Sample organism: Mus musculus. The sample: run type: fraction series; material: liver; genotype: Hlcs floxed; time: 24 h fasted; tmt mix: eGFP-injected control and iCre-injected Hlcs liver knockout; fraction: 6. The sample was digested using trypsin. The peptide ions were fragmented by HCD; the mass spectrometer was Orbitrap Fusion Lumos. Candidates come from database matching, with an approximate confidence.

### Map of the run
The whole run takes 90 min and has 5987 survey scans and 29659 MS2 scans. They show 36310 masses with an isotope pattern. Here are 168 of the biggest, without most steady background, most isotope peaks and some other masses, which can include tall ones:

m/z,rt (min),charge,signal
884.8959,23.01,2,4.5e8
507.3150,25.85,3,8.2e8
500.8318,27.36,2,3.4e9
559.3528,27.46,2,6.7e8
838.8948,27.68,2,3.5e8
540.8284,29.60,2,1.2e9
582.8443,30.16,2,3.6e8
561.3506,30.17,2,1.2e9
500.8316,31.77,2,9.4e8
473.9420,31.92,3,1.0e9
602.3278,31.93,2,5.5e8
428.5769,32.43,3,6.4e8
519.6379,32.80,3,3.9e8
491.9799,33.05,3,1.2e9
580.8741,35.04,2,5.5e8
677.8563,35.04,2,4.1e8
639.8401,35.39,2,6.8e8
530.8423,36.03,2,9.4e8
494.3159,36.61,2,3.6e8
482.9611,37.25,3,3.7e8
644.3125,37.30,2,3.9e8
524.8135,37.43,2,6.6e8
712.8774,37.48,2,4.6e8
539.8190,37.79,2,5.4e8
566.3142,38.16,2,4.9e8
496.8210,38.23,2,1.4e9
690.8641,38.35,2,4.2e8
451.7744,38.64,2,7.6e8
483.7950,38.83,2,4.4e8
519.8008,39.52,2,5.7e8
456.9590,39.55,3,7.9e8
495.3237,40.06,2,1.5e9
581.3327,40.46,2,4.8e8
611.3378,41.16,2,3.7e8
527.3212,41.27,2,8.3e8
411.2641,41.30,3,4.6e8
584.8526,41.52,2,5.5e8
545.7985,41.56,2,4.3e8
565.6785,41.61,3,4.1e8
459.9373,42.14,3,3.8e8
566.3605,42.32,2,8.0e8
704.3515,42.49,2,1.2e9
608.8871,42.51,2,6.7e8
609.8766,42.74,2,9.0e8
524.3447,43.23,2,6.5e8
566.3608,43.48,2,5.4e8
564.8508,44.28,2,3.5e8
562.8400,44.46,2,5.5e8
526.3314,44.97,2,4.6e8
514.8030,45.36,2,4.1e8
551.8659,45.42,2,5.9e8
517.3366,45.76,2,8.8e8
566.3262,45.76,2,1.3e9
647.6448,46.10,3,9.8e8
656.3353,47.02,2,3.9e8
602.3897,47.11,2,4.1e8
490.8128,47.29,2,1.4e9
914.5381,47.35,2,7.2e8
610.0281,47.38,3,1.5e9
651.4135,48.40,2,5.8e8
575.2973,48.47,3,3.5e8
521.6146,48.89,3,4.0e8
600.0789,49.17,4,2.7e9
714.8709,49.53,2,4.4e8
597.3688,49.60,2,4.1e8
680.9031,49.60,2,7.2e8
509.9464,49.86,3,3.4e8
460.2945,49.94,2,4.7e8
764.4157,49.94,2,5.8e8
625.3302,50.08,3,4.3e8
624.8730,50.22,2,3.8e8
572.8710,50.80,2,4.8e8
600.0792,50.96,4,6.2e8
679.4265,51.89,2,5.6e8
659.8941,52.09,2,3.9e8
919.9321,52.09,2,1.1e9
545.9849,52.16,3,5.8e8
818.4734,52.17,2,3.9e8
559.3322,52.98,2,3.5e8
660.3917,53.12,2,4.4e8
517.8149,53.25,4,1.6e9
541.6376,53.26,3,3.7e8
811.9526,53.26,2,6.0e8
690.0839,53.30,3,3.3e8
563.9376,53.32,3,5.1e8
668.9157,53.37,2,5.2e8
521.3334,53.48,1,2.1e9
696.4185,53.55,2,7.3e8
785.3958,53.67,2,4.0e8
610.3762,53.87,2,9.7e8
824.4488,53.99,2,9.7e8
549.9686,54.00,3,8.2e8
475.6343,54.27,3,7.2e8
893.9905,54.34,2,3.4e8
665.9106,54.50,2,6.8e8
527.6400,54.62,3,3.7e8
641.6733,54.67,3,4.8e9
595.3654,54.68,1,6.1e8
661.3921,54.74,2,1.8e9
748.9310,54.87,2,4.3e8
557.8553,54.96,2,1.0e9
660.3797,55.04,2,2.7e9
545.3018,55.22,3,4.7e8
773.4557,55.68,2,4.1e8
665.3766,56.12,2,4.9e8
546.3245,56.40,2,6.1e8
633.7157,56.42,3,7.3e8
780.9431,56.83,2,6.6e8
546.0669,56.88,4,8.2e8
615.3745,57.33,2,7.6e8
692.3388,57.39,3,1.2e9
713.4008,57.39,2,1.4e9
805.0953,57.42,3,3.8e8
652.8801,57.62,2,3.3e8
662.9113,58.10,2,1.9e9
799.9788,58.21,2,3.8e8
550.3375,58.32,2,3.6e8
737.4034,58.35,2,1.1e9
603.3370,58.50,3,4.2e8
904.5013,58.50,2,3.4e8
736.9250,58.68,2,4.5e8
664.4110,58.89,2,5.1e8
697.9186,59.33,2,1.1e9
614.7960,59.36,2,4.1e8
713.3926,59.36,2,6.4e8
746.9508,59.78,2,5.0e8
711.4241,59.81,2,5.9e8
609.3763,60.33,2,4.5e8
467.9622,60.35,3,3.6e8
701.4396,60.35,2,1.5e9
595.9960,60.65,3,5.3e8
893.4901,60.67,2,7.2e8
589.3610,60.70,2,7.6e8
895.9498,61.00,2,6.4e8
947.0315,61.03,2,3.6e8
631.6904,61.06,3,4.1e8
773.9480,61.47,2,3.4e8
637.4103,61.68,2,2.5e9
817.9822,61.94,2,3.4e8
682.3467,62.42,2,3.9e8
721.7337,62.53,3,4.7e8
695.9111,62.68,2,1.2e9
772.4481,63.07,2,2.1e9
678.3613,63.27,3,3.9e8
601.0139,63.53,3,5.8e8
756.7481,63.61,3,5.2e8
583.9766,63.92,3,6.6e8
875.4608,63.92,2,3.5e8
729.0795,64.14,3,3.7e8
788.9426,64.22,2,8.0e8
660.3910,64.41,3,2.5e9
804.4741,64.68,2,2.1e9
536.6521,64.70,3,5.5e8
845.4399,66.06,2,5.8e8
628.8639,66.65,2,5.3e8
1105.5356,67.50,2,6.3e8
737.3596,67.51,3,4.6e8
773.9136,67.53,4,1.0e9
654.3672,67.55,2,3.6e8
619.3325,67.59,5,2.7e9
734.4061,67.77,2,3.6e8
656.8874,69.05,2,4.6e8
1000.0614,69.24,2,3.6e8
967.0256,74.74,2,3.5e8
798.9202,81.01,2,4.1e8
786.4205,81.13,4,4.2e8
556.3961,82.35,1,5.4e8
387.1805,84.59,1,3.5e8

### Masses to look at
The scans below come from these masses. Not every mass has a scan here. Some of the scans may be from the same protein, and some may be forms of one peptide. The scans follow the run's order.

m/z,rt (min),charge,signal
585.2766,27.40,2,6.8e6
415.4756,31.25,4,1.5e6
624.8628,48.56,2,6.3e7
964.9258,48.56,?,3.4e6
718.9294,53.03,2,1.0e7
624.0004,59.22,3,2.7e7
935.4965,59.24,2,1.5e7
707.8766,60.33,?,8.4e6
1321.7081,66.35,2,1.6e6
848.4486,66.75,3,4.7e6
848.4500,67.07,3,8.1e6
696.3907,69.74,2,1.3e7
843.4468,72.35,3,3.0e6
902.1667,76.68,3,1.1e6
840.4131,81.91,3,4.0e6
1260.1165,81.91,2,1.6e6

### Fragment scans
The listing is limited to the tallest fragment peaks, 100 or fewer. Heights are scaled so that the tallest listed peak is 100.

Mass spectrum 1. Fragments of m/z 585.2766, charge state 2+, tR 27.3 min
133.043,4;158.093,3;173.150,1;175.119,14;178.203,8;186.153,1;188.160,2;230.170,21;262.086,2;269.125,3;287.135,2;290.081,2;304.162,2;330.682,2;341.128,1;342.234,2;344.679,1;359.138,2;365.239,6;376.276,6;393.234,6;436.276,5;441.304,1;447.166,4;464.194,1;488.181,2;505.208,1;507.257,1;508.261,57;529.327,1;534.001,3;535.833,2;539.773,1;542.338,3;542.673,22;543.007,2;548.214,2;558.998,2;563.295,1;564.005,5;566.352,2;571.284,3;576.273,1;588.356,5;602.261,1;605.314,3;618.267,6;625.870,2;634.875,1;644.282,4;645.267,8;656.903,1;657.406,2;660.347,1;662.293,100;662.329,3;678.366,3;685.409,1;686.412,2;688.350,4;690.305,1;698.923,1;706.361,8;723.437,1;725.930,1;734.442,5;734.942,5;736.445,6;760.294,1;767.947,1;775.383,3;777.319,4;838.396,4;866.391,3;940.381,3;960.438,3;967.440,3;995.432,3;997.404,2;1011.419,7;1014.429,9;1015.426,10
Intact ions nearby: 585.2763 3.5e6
Leading candidate: (+229.16)-YDPTC(+57.02)ER [very strong]
Identified fragments: immonium C(cam) 133.043; y1-NH3 158.093; y1 175.119; whole tag 230.170; int. TC(+57.02) 262.086; y2-NH3 287.135; int. C(+57.02)E 290.081; y2 304.162; int. PTC(+57.02)-H2O 341.128; int. PTC(+57.02) 359.138; a1 365.239; b1 393.234; y3-NH3 447.166; y3 464.194; int. PTC(+57.02)E 488.181; b2 508.261; y4-NH3 548.214; prec-H2O^2 576.273; b3 605.314; y5-H2O 644.282; y5-NH3 645.267; y5 662.293; a4 678.366; b4-H2O 688.350; b4 706.361; y6-NH3 760.294; y6 777.319; a5 838.396; b5 866.391; a6 967.440; b6 995.432

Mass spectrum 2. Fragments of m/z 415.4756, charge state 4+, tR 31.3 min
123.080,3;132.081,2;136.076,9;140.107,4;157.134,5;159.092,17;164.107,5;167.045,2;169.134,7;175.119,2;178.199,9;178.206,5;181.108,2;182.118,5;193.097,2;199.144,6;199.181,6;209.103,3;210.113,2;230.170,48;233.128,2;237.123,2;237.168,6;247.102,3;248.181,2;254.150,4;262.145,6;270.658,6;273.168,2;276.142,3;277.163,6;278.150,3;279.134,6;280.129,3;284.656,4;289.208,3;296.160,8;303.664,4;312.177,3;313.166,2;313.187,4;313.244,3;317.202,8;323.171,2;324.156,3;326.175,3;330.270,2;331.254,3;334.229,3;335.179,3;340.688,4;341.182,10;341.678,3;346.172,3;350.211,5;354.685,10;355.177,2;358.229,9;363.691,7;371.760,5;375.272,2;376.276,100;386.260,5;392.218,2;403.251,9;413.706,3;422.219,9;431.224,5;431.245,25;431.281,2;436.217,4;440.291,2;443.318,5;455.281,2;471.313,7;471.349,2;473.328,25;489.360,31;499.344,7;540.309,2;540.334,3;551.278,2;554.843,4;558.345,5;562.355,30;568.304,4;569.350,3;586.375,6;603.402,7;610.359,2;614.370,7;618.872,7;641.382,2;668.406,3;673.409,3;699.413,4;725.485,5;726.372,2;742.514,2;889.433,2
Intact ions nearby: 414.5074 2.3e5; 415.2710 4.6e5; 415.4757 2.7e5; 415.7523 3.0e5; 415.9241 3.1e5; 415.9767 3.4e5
Leading candidate: (+229.16)-SNHTGYAHWK(+229.16) [very strong]
Identified fragments: immonium Y 136.076; immonium W 159.092; whole tag 230.170; y2-NH3^2 273.168; b3-NH3^2 276.142; b3^2 284.656; a1 289.208; b1 317.202; b4-H2O^2 326.175; b4^2 335.179; y3^2 350.211; b5-H2O^2 354.685; b5-NH3^2 355.177; b5^2 363.691; y1 376.276; a2 403.251; b2 431.245; b6-H2O^2 436.217; a3 540.309; b3-NH3 551.278; y2 562.355; b3 568.304; y3 699.413; b5 726.372; b6 889.433

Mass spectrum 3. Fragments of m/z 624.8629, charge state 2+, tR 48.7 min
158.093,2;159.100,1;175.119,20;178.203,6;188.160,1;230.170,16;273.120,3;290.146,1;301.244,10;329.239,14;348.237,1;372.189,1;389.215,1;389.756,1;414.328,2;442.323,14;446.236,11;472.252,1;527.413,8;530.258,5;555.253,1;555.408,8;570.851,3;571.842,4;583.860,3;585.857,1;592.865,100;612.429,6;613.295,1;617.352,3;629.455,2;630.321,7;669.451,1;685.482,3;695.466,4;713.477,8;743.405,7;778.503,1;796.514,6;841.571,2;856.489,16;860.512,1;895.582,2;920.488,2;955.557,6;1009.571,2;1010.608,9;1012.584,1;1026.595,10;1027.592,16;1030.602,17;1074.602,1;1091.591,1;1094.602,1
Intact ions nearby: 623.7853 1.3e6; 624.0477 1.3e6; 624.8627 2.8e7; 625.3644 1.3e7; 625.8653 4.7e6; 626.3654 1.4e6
Leading candidate: (+229.16)-VLIGTM(+15.99)VDR [very strong]
Identified fragments: y1-NH3 158.093; y1 175.119; whole tag 230.170; y2-NH3 273.120; y2 290.146; a1 301.244; b1 329.239; y3-NH3 372.189; y3 389.215; a2 414.328; b2 442.323; y4-CH4SO 472.252; a3 527.413; b3 555.408; prec-CH4SO^2 592.865; b4 612.429; y6-CH4SO 630.321; a5 685.482; b5-H2O 695.466; b5 713.477; y7-CH4SO 743.405; b6-CH4SO 796.514; y8-CH4SO 856.489; b6 860.512; b7-CH4SO 895.582; y8 920.488; b8-CH4SO 1010.608; b8 1074.602

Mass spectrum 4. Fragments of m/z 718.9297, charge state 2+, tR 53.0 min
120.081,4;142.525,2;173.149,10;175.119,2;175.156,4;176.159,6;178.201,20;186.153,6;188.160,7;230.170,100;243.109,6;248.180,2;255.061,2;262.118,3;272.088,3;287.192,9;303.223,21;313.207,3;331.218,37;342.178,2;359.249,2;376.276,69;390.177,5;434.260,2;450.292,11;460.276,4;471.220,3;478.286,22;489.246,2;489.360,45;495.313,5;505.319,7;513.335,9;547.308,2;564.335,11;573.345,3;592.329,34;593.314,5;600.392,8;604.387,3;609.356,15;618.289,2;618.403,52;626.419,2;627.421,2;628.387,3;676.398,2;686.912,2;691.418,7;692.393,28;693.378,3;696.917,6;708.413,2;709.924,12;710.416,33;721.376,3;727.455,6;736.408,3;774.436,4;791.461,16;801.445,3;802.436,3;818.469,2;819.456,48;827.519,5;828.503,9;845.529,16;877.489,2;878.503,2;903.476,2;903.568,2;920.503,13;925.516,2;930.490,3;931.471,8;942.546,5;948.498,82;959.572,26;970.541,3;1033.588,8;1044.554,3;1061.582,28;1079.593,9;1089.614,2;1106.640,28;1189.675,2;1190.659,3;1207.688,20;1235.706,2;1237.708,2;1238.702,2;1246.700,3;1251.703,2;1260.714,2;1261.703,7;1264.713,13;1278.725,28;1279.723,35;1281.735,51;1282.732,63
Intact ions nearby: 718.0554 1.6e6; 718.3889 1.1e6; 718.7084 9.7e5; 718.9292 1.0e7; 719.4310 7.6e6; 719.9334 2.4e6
Leading candidate: (+229.16)-TFNQVEIK(+229.16) [very strong]
Identified fragments: immonium F 120.081; whole tag 230.170; int. NQ 243.109; int. FN 262.118; a1 303.223; b1 331.218; int. NQV 342.178; y1-NH3 359.249; y1 376.276; int. FNQ 390.177; a2 450.292; b2-H2O 460.276; int. NQVE 471.220; b2 478.286; int. FNQV 489.246; y2 489.360; a3 564.335; b3 592.329; y3-H2O 600.392; y3 618.403; prec-H2O^2 709.924; prec-NH3^2 710.416; a5 791.461; b5-H2O 801.445; b5-NH3 802.436; b5 819.456; y5-H2O 827.519; y5-NH3 828.503; y5 845.529; a6 920.503; b6-H2O 930.490; b6-NH3 931.471; y6-NH3 942.546; b6 948.498; y6 959.572; a7 1033.588; b7-NH3 1044.554; b7 1061.582; y7-NH3 1089.614; y7 1106.640

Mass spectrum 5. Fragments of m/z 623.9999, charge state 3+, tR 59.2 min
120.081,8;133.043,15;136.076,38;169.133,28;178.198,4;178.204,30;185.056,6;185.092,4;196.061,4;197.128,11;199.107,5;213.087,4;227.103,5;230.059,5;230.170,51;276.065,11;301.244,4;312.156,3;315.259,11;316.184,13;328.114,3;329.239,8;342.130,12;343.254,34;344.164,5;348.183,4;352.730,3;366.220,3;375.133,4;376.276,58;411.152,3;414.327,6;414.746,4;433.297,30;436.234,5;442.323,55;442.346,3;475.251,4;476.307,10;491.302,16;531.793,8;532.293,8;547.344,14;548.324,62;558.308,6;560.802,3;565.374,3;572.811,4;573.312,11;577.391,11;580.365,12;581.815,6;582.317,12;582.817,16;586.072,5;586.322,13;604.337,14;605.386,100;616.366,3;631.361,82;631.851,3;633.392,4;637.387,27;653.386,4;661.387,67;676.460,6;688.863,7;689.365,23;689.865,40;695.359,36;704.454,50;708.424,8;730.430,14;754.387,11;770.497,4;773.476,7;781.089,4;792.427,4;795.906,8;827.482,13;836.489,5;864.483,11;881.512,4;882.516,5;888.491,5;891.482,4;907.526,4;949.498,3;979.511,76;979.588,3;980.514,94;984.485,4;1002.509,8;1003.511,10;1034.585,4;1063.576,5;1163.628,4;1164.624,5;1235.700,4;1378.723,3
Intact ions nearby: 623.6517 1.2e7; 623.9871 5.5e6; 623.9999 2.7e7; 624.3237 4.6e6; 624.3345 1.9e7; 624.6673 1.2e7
Leading candidate: (+229.16)-LVYVC(+57.02)DPVM(+15.99)GDK(+229.16) [very strong]
Identified fragments: immonium C(cam) 133.043; immonium Y 136.076; whole tag 230.170; int. DPV 312.156; a1 315.259; y4-CH4SO^2 316.184; b1 343.254; int. PVM(+15.99) 344.164; y4^2 348.183; int. VC(+57.02)D 375.133; y1 376.276; a2 414.327; b2 442.323; y2 491.302; y3 548.324; a3 577.391; b3 605.386; y4-CH4SO 631.361; a4 676.460; y4 695.359; b4 704.454; y5-CH4SO 730.430; y6-CH4SO 827.482; a5 836.489; b5 864.483; y6 891.482; b6 979.511; b6 iso1 980.514
Looks chimeric with: (+229.16)-VFANPEDC(+57.02)AGFGK(+229.16) (3+), giving y2 433.297; b2 476.307; b3 547.344; y3 580.365; y4 637.387; b4 661.387; y5 708.424; b7 1002.509

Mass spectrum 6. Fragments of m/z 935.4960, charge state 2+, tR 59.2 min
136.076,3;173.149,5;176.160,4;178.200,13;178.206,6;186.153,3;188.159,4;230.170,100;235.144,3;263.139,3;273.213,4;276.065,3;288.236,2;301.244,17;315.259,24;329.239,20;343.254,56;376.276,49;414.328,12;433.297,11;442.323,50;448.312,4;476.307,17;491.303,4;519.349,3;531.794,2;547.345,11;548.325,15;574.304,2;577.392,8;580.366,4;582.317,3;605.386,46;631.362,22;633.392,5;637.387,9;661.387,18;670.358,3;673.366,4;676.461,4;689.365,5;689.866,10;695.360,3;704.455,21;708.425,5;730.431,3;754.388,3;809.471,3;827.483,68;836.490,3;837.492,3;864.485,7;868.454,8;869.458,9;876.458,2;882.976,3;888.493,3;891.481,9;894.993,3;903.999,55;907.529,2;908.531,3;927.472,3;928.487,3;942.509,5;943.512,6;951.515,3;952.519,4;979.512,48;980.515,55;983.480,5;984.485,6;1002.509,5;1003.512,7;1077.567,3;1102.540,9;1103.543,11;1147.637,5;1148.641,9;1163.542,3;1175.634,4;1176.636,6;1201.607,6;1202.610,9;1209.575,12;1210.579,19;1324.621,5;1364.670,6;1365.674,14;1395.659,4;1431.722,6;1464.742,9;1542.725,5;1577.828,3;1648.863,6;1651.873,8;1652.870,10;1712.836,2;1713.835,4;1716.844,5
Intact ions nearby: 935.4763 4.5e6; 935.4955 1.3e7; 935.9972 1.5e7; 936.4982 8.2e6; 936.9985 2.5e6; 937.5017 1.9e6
Same neutral mass as scan 5, at another charge and at about the same time. Recurring here: that scan's b4, b5, b6, y1, y2, y3, y4 and y6.
Leading candidate: (+229.16)-LVYVC(+57.02)DPVM(+15.99)GDK(+229.16) [very strong]
Identified fragments: immonium Y 136.076; whole tag 230.170; a1 315.259; b1 343.254; y1 376.276; a2 414.328; b2 442.323; y2 491.303; y3 548.325; a3 577.392; b3 605.386; y4-CH4SO 631.362; a4 676.461; y4 695.360; b4 704.455; y5-CH4SO 730.431; y6-CH4SO 827.483; a5 836.490; b5 864.485; y6 891.481; y7-CH4SO 942.509; y7-CH4SO iso1 943.512; a6 951.515; b6 979.512; b6 iso1 980.515; y8-CH4SO 1102.540; y8-CH4SO iso1 1103.543; a8 1147.637; b8 1175.634; y9-CH4SO 1201.607; y10-CH4SO 1364.670
Looks chimeric with: (+229.16)-VFANPEDC(+57.02)AGFGK(+229.16) (2+), giving y2 433.297; b2 476.307; b3 547.345; y3 580.366; y4 637.387; b4 661.387; y5 708.425; y6 868.454; y7 983.480; b7 1002.509; y9 1209.575

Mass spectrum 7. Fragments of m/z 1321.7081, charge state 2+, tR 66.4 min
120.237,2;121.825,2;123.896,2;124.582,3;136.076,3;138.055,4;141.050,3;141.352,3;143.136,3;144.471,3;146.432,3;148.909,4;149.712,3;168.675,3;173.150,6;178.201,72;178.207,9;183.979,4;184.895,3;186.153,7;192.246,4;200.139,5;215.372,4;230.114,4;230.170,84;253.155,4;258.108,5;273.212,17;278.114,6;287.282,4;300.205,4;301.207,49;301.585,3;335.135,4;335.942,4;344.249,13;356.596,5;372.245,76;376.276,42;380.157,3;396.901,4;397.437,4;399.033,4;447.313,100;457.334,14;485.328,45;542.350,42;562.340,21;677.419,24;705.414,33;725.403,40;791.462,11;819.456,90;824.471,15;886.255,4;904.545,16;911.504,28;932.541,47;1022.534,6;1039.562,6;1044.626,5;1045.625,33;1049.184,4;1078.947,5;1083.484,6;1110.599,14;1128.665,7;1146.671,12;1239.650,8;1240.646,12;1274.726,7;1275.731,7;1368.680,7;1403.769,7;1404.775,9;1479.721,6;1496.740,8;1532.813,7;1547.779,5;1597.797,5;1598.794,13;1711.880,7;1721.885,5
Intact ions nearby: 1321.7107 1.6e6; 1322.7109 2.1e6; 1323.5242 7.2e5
Leading candidate: (+229.16)-AALGYNILTQEEAQSVYDAK(+229.16) [very strong]
Identified fragments: immonium Y 136.076; int. TQ 230.114; whole tag 230.170; int. QE 258.108; a1 273.212; int. YN 278.114; b1 301.207; int. GYN 335.135; a2 344.249; b2 372.245; y1 376.276; y2 447.313; a3 457.334; b3 485.328; b4 542.350; y3 562.340; a5 677.419; b5 705.414; y4 725.403; a6 791.462; b6 819.456; y5 824.471; a7 904.545; y6 911.504; b7 932.541; y7-NH3 1022.534; y7 1039.562; b8 1045.625; y8 1110.599; b9-H2O 1128.665; b9 1146.671; y9 1239.650; y9 iso1 1240.646; b10 1274.726; b10 iso1 1275.731; y10 1368.680; b11 1403.769; b11 iso1 1404.775; y11-NH3 1479.721; y11 1496.740; b12 1532.813; y12 1597.797

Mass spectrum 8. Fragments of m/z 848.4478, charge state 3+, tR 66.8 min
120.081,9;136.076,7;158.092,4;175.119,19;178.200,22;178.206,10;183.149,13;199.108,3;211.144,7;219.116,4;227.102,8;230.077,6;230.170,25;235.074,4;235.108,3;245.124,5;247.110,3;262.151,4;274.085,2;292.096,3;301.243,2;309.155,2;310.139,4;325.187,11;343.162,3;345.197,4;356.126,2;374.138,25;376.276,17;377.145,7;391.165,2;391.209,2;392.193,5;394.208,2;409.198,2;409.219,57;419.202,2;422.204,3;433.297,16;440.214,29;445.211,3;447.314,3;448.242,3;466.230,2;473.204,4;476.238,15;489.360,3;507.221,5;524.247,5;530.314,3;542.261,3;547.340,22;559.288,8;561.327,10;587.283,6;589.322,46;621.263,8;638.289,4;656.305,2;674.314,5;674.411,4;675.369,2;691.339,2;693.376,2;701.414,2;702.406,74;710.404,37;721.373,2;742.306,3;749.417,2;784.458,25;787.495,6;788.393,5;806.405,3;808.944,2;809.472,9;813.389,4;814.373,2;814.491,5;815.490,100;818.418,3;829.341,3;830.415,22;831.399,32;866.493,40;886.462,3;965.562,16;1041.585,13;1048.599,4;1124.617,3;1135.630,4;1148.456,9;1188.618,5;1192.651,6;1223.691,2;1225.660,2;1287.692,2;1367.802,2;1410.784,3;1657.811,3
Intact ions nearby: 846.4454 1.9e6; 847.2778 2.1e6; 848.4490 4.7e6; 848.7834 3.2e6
Leading candidate: (+229.16)-DMIILPEM(+15.99)VGSM(+15.99)VGVYNGK(+229.16) [very strong]
Identified fragments: immonium Y 136.076; int. LP-CO 183.149; int. PE-CO 199.108; int. LP 211.144; int. M(+15.99)V-CO 219.116; int. PE 227.102; whole tag 230.170; int. SM(+15.99) 235.074; int. M(+15.99)V 247.110; int. GSM(+15.99)-H2O 274.085; int. GSM(+15.99) 292.096; b1 345.197; int. PEM(+15.99)-H2O 356.126; int. PEM(+15.99) 374.138; y1 376.276; int. M(+15.99)VGS 391.165; y2 433.297; a2 448.242; int. PEM(+15.99)V 473.204; b2 476.238; y3-NH3 530.314; y3 547.340; a3 561.327; b3 589.322; a4 674.411; y4-NH3 693.376; b4 702.406; y4 710.404; a5 787.495; y5 809.472; b5 815.490; y6 866.493; y7 965.562; b7 1041.585; y8-CH4SO 1048.599; b8-CH4SO 1124.617; y9-CH4SO 1135.630; b8 1188.618; y10-CH4SO 1192.651; b9-CH4SO 1223.691; b9 1287.692

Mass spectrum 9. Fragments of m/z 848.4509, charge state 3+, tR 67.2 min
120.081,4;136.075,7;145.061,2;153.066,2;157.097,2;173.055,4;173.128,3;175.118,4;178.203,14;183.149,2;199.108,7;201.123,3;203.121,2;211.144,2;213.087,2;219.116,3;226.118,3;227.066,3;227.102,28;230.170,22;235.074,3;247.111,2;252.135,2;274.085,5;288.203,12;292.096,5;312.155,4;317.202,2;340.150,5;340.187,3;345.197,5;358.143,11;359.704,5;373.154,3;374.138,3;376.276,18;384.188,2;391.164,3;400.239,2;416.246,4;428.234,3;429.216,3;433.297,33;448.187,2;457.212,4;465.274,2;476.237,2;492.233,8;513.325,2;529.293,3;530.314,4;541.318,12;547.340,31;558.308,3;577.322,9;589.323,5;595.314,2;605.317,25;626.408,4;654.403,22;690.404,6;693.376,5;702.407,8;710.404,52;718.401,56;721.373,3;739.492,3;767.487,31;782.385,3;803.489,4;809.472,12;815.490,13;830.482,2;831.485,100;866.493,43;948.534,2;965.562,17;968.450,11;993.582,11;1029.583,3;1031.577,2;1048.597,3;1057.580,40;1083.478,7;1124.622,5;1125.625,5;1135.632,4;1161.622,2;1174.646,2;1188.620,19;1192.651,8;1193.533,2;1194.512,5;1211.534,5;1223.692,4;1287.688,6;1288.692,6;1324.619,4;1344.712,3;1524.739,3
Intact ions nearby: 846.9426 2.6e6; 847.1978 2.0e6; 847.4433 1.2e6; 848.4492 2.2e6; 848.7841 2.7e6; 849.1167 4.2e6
Same precursor as scan 8 and at about the same time. A modification may sit on another residue here, which would move the fragments between the two sites. Shared peaks include that scan's b9, y1, y2, y3, y4, y5, y6 and y7.
Leading candidate: (+229.16)-DM(+15.99)IILPEMVGSM(+15.99)VGVYNGK(+229.16) [very strong]
Identified fragments: immonium Y 136.075; int. GS 145.061; int. VG 157.097; int. LP-CO 183.149; int. PE-CO 199.108; int. LP 211.144; int. M(+15.99)V-CO 219.116; int. PE 227.102; whole tag 230.170; int. SM(+15.99) 235.074; int. M(+15.99)V 247.111; int. GSM(+15.99)-H2O 274.085; int. GSM(+15.99) 292.096; a1 317.202; int. LPE 340.187; b1 345.197; int. PEM 358.143; y1 376.276; int. VGSM(+15.99) 391.164; b2-CH4SO 428.234; y2 433.297; int. PEMV 457.212; b2 492.233; y3-NH3 530.314; b3-CH4SO 541.318; y3 547.340; a3 577.322; b3 605.317; b4-CH4SO 654.403; a4 690.404; y4-NH3 693.376; y4 710.404; b4 718.401; b5-CH4SO 767.487; a5 803.489; y5 809.472; b5 831.485; y6 866.493; y7-NH3 948.534; y7 965.562; b7-CH4SO 993.582; a7 1029.583; y8-CH4SO 1048.597; b7 1057.580; b8-CH4SO 1124.622; b8-CH4SO iso1 1125.625; y9-CH4SO 1135.632; b8 1188.620; y10-CH4SO 1192.651; b9-CH4SO 1223.692; b9 1287.688; b9 iso1 1288.692; b10 1344.712

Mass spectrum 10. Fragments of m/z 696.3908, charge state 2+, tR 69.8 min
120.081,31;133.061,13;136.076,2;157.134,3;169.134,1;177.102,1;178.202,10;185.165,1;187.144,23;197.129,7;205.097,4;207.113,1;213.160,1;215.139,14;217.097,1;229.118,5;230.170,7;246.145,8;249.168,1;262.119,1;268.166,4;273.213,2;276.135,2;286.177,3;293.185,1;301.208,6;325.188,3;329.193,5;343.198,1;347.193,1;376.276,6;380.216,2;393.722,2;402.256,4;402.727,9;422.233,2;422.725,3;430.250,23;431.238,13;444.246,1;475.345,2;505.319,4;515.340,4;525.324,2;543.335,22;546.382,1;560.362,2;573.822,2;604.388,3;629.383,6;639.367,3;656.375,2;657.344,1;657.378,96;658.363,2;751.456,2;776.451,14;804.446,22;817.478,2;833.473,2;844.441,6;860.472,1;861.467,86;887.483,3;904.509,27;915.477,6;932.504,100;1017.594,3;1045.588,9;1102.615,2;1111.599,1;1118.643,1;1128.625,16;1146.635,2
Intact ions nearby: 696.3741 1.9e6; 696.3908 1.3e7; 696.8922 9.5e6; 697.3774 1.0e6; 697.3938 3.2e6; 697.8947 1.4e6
Leading candidate: (+229.16)-AELNFGAITLN [very strong]
Identified fragments: immonium F 120.081; y1 133.061; int. FG-CO 177.102; int. IT-CO 187.144; int. IT-H2O 197.129; int. FG 205.097; int. IT 215.139; y2-NH3 229.118; whole tag 230.170; y2 246.145; int. NF 262.119; int. AIT-H2O 268.166; a1 273.213; int. FGA 276.135; int. AIT 286.177; b1 301.208; int. GAIT 343.198; y3 347.193; a2 402.256; b2 430.250; a3 515.340; b3-H2O 525.324; b3 543.335; a4 629.383; b4-H2O 639.367; b4 657.378; a5 776.451; b5 804.446; a6 833.473; b6-NH3 844.441; b6 861.467; a7 904.509; b7-NH3 915.477; b7 932.504; a8 1017.594; b8 1045.588; a9 1118.643; b9-H2O 1128.625; b9 1146.635

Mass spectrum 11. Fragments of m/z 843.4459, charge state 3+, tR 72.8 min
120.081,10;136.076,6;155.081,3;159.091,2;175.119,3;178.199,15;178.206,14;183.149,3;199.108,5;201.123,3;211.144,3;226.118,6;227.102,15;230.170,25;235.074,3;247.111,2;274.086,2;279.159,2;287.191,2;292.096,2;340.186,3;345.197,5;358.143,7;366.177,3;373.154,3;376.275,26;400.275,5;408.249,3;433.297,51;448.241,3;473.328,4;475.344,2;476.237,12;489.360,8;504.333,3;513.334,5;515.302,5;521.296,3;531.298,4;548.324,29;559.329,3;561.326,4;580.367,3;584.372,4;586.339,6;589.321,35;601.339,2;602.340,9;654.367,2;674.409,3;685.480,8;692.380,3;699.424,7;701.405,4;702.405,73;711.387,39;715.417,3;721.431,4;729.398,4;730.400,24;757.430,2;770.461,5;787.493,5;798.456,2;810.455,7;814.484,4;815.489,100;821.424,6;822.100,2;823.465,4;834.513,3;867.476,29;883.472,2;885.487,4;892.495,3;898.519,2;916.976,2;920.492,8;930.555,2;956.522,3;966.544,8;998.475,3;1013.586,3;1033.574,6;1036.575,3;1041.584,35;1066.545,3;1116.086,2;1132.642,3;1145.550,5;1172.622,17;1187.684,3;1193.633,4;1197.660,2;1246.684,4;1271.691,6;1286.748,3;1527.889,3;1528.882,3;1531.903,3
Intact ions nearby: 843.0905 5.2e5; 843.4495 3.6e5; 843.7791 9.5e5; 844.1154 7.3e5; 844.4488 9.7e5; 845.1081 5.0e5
Against scan 8, this peptide measures about 15.01 Da lighter. Recurring here: that scan's b1, b2, b3, b4, b5, b7, y1 and y2.
Leading candidate: (+229.16)-DMIILPEMVGSM(+15.99)VGVYN(+0.98)GK(+229.16) [very strong]
Identified fragments: immonium Y 136.076; int. LP-CO 183.149; int. PE-CO 199.108; int. LP 211.144; int. PE 227.102; whole tag 230.170; int. SM(+15.99) 235.074; int. M(+15.99)V 247.111; int. GSM(+15.99)-H2O 274.086; int. GSM(+15.99) 292.096; int. LPE 340.186; b1 345.197; int. PEM 358.143; y1 376.275; y2 433.297; a2 448.241; b2 476.237; y3-NH3 531.298; y3 548.324; a3 561.326; b3 589.321; a4 674.409; b4 702.405; y4 711.387; a5 787.493; y5 810.455; b5 815.489; y6 867.476; y7 966.544; a7 1013.586; b7 1041.584; b8 1172.622; y10-CH4SO 1193.633; b9 1271.691

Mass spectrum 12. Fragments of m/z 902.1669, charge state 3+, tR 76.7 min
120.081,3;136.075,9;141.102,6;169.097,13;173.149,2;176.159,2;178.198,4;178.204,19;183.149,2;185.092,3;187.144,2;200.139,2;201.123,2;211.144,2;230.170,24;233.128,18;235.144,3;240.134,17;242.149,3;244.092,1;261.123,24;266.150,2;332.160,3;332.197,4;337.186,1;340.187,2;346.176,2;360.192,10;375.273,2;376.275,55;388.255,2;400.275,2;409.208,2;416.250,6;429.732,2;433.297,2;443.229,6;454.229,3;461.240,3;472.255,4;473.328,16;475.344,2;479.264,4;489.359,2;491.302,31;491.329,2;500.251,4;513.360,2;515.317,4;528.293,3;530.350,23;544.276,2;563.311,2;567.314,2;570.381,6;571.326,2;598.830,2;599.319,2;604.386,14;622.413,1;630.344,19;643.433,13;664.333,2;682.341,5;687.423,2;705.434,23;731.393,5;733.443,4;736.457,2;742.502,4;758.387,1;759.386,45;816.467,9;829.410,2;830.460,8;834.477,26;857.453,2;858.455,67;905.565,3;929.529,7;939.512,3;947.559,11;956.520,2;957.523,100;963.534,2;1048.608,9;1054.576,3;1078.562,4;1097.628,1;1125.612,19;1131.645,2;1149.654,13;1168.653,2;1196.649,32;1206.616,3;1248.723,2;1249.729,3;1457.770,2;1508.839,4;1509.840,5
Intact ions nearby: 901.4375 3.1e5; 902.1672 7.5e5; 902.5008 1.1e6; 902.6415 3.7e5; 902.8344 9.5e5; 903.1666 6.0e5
Leading candidate: (+229.16)-WVDEVVPAAPYVTTLETLDK(+229.16) [very strong]
Identified fragments: immonium Y 136.075; int. PA-CO 141.102; int. PA 169.097; int. VT 201.123; whole tag 230.170; int. PY-CO 233.128; int. PAA 240.134; int. PY 261.123; int. APY 332.160; int. PAAP 337.186; int. PYV 360.192; y1 376.275; a1 388.255; b1 416.250; int. PYVT 461.240; y2 491.302; int. PAAPY 500.251; b2 515.317; int. PAAPYV 599.319; y3 604.386; b3 630.344; y4-H2O 687.423; y4 705.434; a4 731.393; b4 759.386; y5-H2O 816.467; a5 830.460; y5 834.477; b5 858.455; a6 929.529; b6-H2O 939.512; y6 947.559; b6 957.523; y7 1048.608; b7 1054.576; b8 1125.612; y8-H2O 1131.645; y8 1149.654; a9 1168.653; b9 1196.649; y9 1248.723; y11 1508.839; y11 iso1 1509.840

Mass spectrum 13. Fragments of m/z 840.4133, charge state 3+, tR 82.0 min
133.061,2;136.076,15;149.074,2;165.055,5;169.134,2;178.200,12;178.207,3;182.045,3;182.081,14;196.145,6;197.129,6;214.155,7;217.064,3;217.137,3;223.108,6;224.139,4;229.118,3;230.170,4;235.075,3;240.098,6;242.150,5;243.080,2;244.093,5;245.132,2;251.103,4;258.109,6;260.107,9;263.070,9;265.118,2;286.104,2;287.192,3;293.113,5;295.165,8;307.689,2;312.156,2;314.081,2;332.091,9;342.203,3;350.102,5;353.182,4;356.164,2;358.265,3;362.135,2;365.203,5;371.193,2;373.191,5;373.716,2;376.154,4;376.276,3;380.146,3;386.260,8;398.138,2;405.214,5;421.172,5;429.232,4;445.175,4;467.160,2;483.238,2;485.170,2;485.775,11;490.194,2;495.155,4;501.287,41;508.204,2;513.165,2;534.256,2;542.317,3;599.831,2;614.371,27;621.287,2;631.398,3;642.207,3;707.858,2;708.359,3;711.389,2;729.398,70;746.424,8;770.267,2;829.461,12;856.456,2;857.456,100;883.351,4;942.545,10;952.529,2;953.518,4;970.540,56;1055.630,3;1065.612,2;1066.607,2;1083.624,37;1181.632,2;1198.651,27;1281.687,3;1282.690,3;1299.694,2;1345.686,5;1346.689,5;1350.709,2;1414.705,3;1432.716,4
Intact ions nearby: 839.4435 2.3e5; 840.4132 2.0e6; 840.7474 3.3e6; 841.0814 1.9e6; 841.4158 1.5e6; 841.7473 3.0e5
Leading candidate: (+229.16)-GVDLDQLLDM(+15.99)SYEQLMQLY [very strong]
Identified fragments: immonium Y 136.076; y1 182.081; int. QL-CO 214.155; int. M(+15.99)S-H2O 217.064; int. LM-CO 217.137; int. SY-CO 223.108; int. DL 229.118; whole tag 230.170; int. M(+15.99)S 235.075; int. EQ-H2O 240.098; int. QL 242.150; int. DQ 244.093; int. LM 245.132; int. SY 251.103; int. EQ 258.109; int. MQ 260.107; int. DM(+15.99) 263.070; int. YE-CO 265.118; b1 287.192; int. YE 293.113; y2 295.165; int. DM(+15.99)S-H2O 332.091; int. LLD 342.203; int. DM(+15.99)S 350.102; int. EQL-H2O 353.182; a2 358.265; int. SYE-H2O 362.135; int. EQL 371.193; int. QLM 373.191; int. LDM(+15.99) 376.154; int. SYE 380.146; b2 386.260; int. M(+15.99)SY 398.138; y3-H2O 405.214; int. YEQ 421.172; b3 501.287; int. SYEQ 508.204; int. DM(+15.99)SY 513.165; int. YEQL 534.256; b4 614.371; b5-H2O 711.389; b5 729.398; a6 829.461; b6 857.456; a7 942.545; b7-H2O 952.529; b7-NH3 953.518; b7 970.540; a8 1055.630; b8-H2O 1065.612; b8-NH3 1066.607; b8 1083.624; b9-NH3 1181.632; b9 1198.651; b10-CH4SO 1281.687; b10-CH4SO iso1 1282.690; b10 1345.686; b10 iso1 1346.689; b11-H2O 1414.705; b11 1432.716

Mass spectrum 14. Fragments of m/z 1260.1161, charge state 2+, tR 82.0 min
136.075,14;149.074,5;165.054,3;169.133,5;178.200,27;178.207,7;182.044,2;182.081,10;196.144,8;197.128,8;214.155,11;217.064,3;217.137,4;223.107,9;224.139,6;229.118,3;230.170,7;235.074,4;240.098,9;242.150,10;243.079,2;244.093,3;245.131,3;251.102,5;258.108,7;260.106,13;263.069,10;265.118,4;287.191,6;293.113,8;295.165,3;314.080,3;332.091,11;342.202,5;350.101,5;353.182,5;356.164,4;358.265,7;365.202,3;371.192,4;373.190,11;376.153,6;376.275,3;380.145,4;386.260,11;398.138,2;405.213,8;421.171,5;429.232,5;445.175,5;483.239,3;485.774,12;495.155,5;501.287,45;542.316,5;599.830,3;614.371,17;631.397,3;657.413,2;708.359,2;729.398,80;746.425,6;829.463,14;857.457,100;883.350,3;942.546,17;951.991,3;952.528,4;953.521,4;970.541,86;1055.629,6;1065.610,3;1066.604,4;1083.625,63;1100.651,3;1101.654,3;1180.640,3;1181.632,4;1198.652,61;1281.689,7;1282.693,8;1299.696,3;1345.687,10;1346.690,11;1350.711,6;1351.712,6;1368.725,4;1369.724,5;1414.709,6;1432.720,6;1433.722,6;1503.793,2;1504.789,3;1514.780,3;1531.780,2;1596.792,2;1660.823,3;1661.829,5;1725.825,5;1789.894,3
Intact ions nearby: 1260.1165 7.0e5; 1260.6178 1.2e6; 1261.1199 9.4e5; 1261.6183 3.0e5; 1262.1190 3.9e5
Same neutral mass as scan 13, at another charge and at about the same time. Recurring here: that scan's b6, b7, b8, b9, b10, b11, y1 and y2.
Leading candidate: (+229.16)-GVDLDQLLDM(+15.99)SYEQLMQLY [very strong]
Identified fragments: immonium Y 136.075; y1 182.081; int. QL-CO 214.155; int. M(+15.99)S-H2O 217.064; int. LM-CO 217.137; int. SY-CO 223.107; int. DL 229.118; whole tag 230.170; int. M(+15.99)S 235.074; int. EQ-H2O 240.098; int. QL 242.150; int. DQ 244.093; int. LM 245.131; int. SY 251.102; int. EQ 258.108; int. MQ 260.106; int. DM(+15.99) 263.069; int. YE-CO 265.118; b1 287.191; int. YE 293.113; y2 295.165; int. DM(+15.99)S-H2O 332.091; int. LLD 342.202; int. DM(+15.99)S 350.101; int. EQL-H2O 353.182; a2 358.265; int. EQL 371.192; int. QLM 373.190; int. LDM(+15.99) 376.153; int. SYE 380.145; b2 386.260; int. M(+15.99)SY 398.138; y3-H2O 405.213; int. YEQ 421.171; b3 501.287; b4 614.371; b5 729.398; a6 829.463; b6 857.457; a7 942.546; b7-H2O 952.528; b7-NH3 953.521; b7 970.541; a8 1055.629; b8-H2O 1065.610; b8-NH3 1066.604; b8 1083.625; b9-H2O 1180.640; b9-NH3 1181.632; b9 1198.652; b10-CH4SO 1281.689; b10-CH4SO iso1 1282.693; b10 1345.687; b10 iso1 1346.690; b11-CH4SO 1368.725; b11-CH4SO iso1 1369.724; b11-H2O 1414.709; b11 1432.720; b11 iso1 1433.722; b12-CH4SO 1531.780; b13-CH4SO 1660.823; b13-CH4SO iso1 1661.829

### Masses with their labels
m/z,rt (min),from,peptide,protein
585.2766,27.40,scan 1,(+229.16)-YDPTC(+57.02)ER,C8a
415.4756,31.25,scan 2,(+229.16)-SNHTGYAHWK(+229.16),Pdxk
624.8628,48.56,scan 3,(+229.16)-VLIGTM(+15.99)VDR,Asl
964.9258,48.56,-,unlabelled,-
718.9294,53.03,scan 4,(+229.16)-TFNQVEIK(+229.16),Rps15
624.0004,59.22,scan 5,(+229.16)-LVYVC(+57.02)DPVM(+15.99)GDK(+229.16),Pdxk
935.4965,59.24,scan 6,(+229.16)-LVYVC(+57.02)DPVM(+15.99)GDK(+229.16),Pdxk
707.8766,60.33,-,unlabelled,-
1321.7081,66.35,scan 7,(+229.16)-AALGYNILTQEEAQSVYDAK(+229.16),C8a
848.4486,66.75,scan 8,(+229.16)-DMIILPEM(+15.99)VGSM(+15.99)VGVYNGK(+229.16),Rps15
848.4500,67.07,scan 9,(+229.16)-DM(+15.99)IILPEMVGSM(+15.99)VGVYNGK(+229.16),Rps15
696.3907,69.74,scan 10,(+229.16)-AELNFGAITLN,Asl
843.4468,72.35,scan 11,(+229.16)-DMIILPEMVGSM(+15.99)VGVYN(+0.98)GK(+229.16),Rps15
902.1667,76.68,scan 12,(+229.16)-WVDEVVPAAPYVTTLETLDK(+229.16),Pcyt2
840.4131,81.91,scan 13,(+229.16)-GVDLDQLLDM(+15.99)SYEQLMQLY,Rps15
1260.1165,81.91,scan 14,(+229.16)-GVDLDQLLDM(+15.99)SYEQLMQLY,Rps15

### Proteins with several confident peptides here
- Scans 1 and 7: 2 peptides of Complement component C8 alpha chain (C8a, Q8K182). These scans cover residues 152-171 and 190-196 of its 587 residues.
- Scans 2, 5 and 6: 2 peptides of Pyridoxal kinase (Pdxk, Q8K183). These scans cover residues 44-53 and 108-119 of its 312 residues.
- Scans 3 and 10: 2 peptides of Argininosuccinate lyase (Asl, Q91YI0). These scans cover residues 138-146 and 218-228 of its 464 residues.
- Scans 4, 8, 9, 11, 13 and 14: 3 peptides of Small ribosomal subunit protein uS19 (Rps15, P62843). These scans cover residues 19-37 and 82-108 of its 145 residues.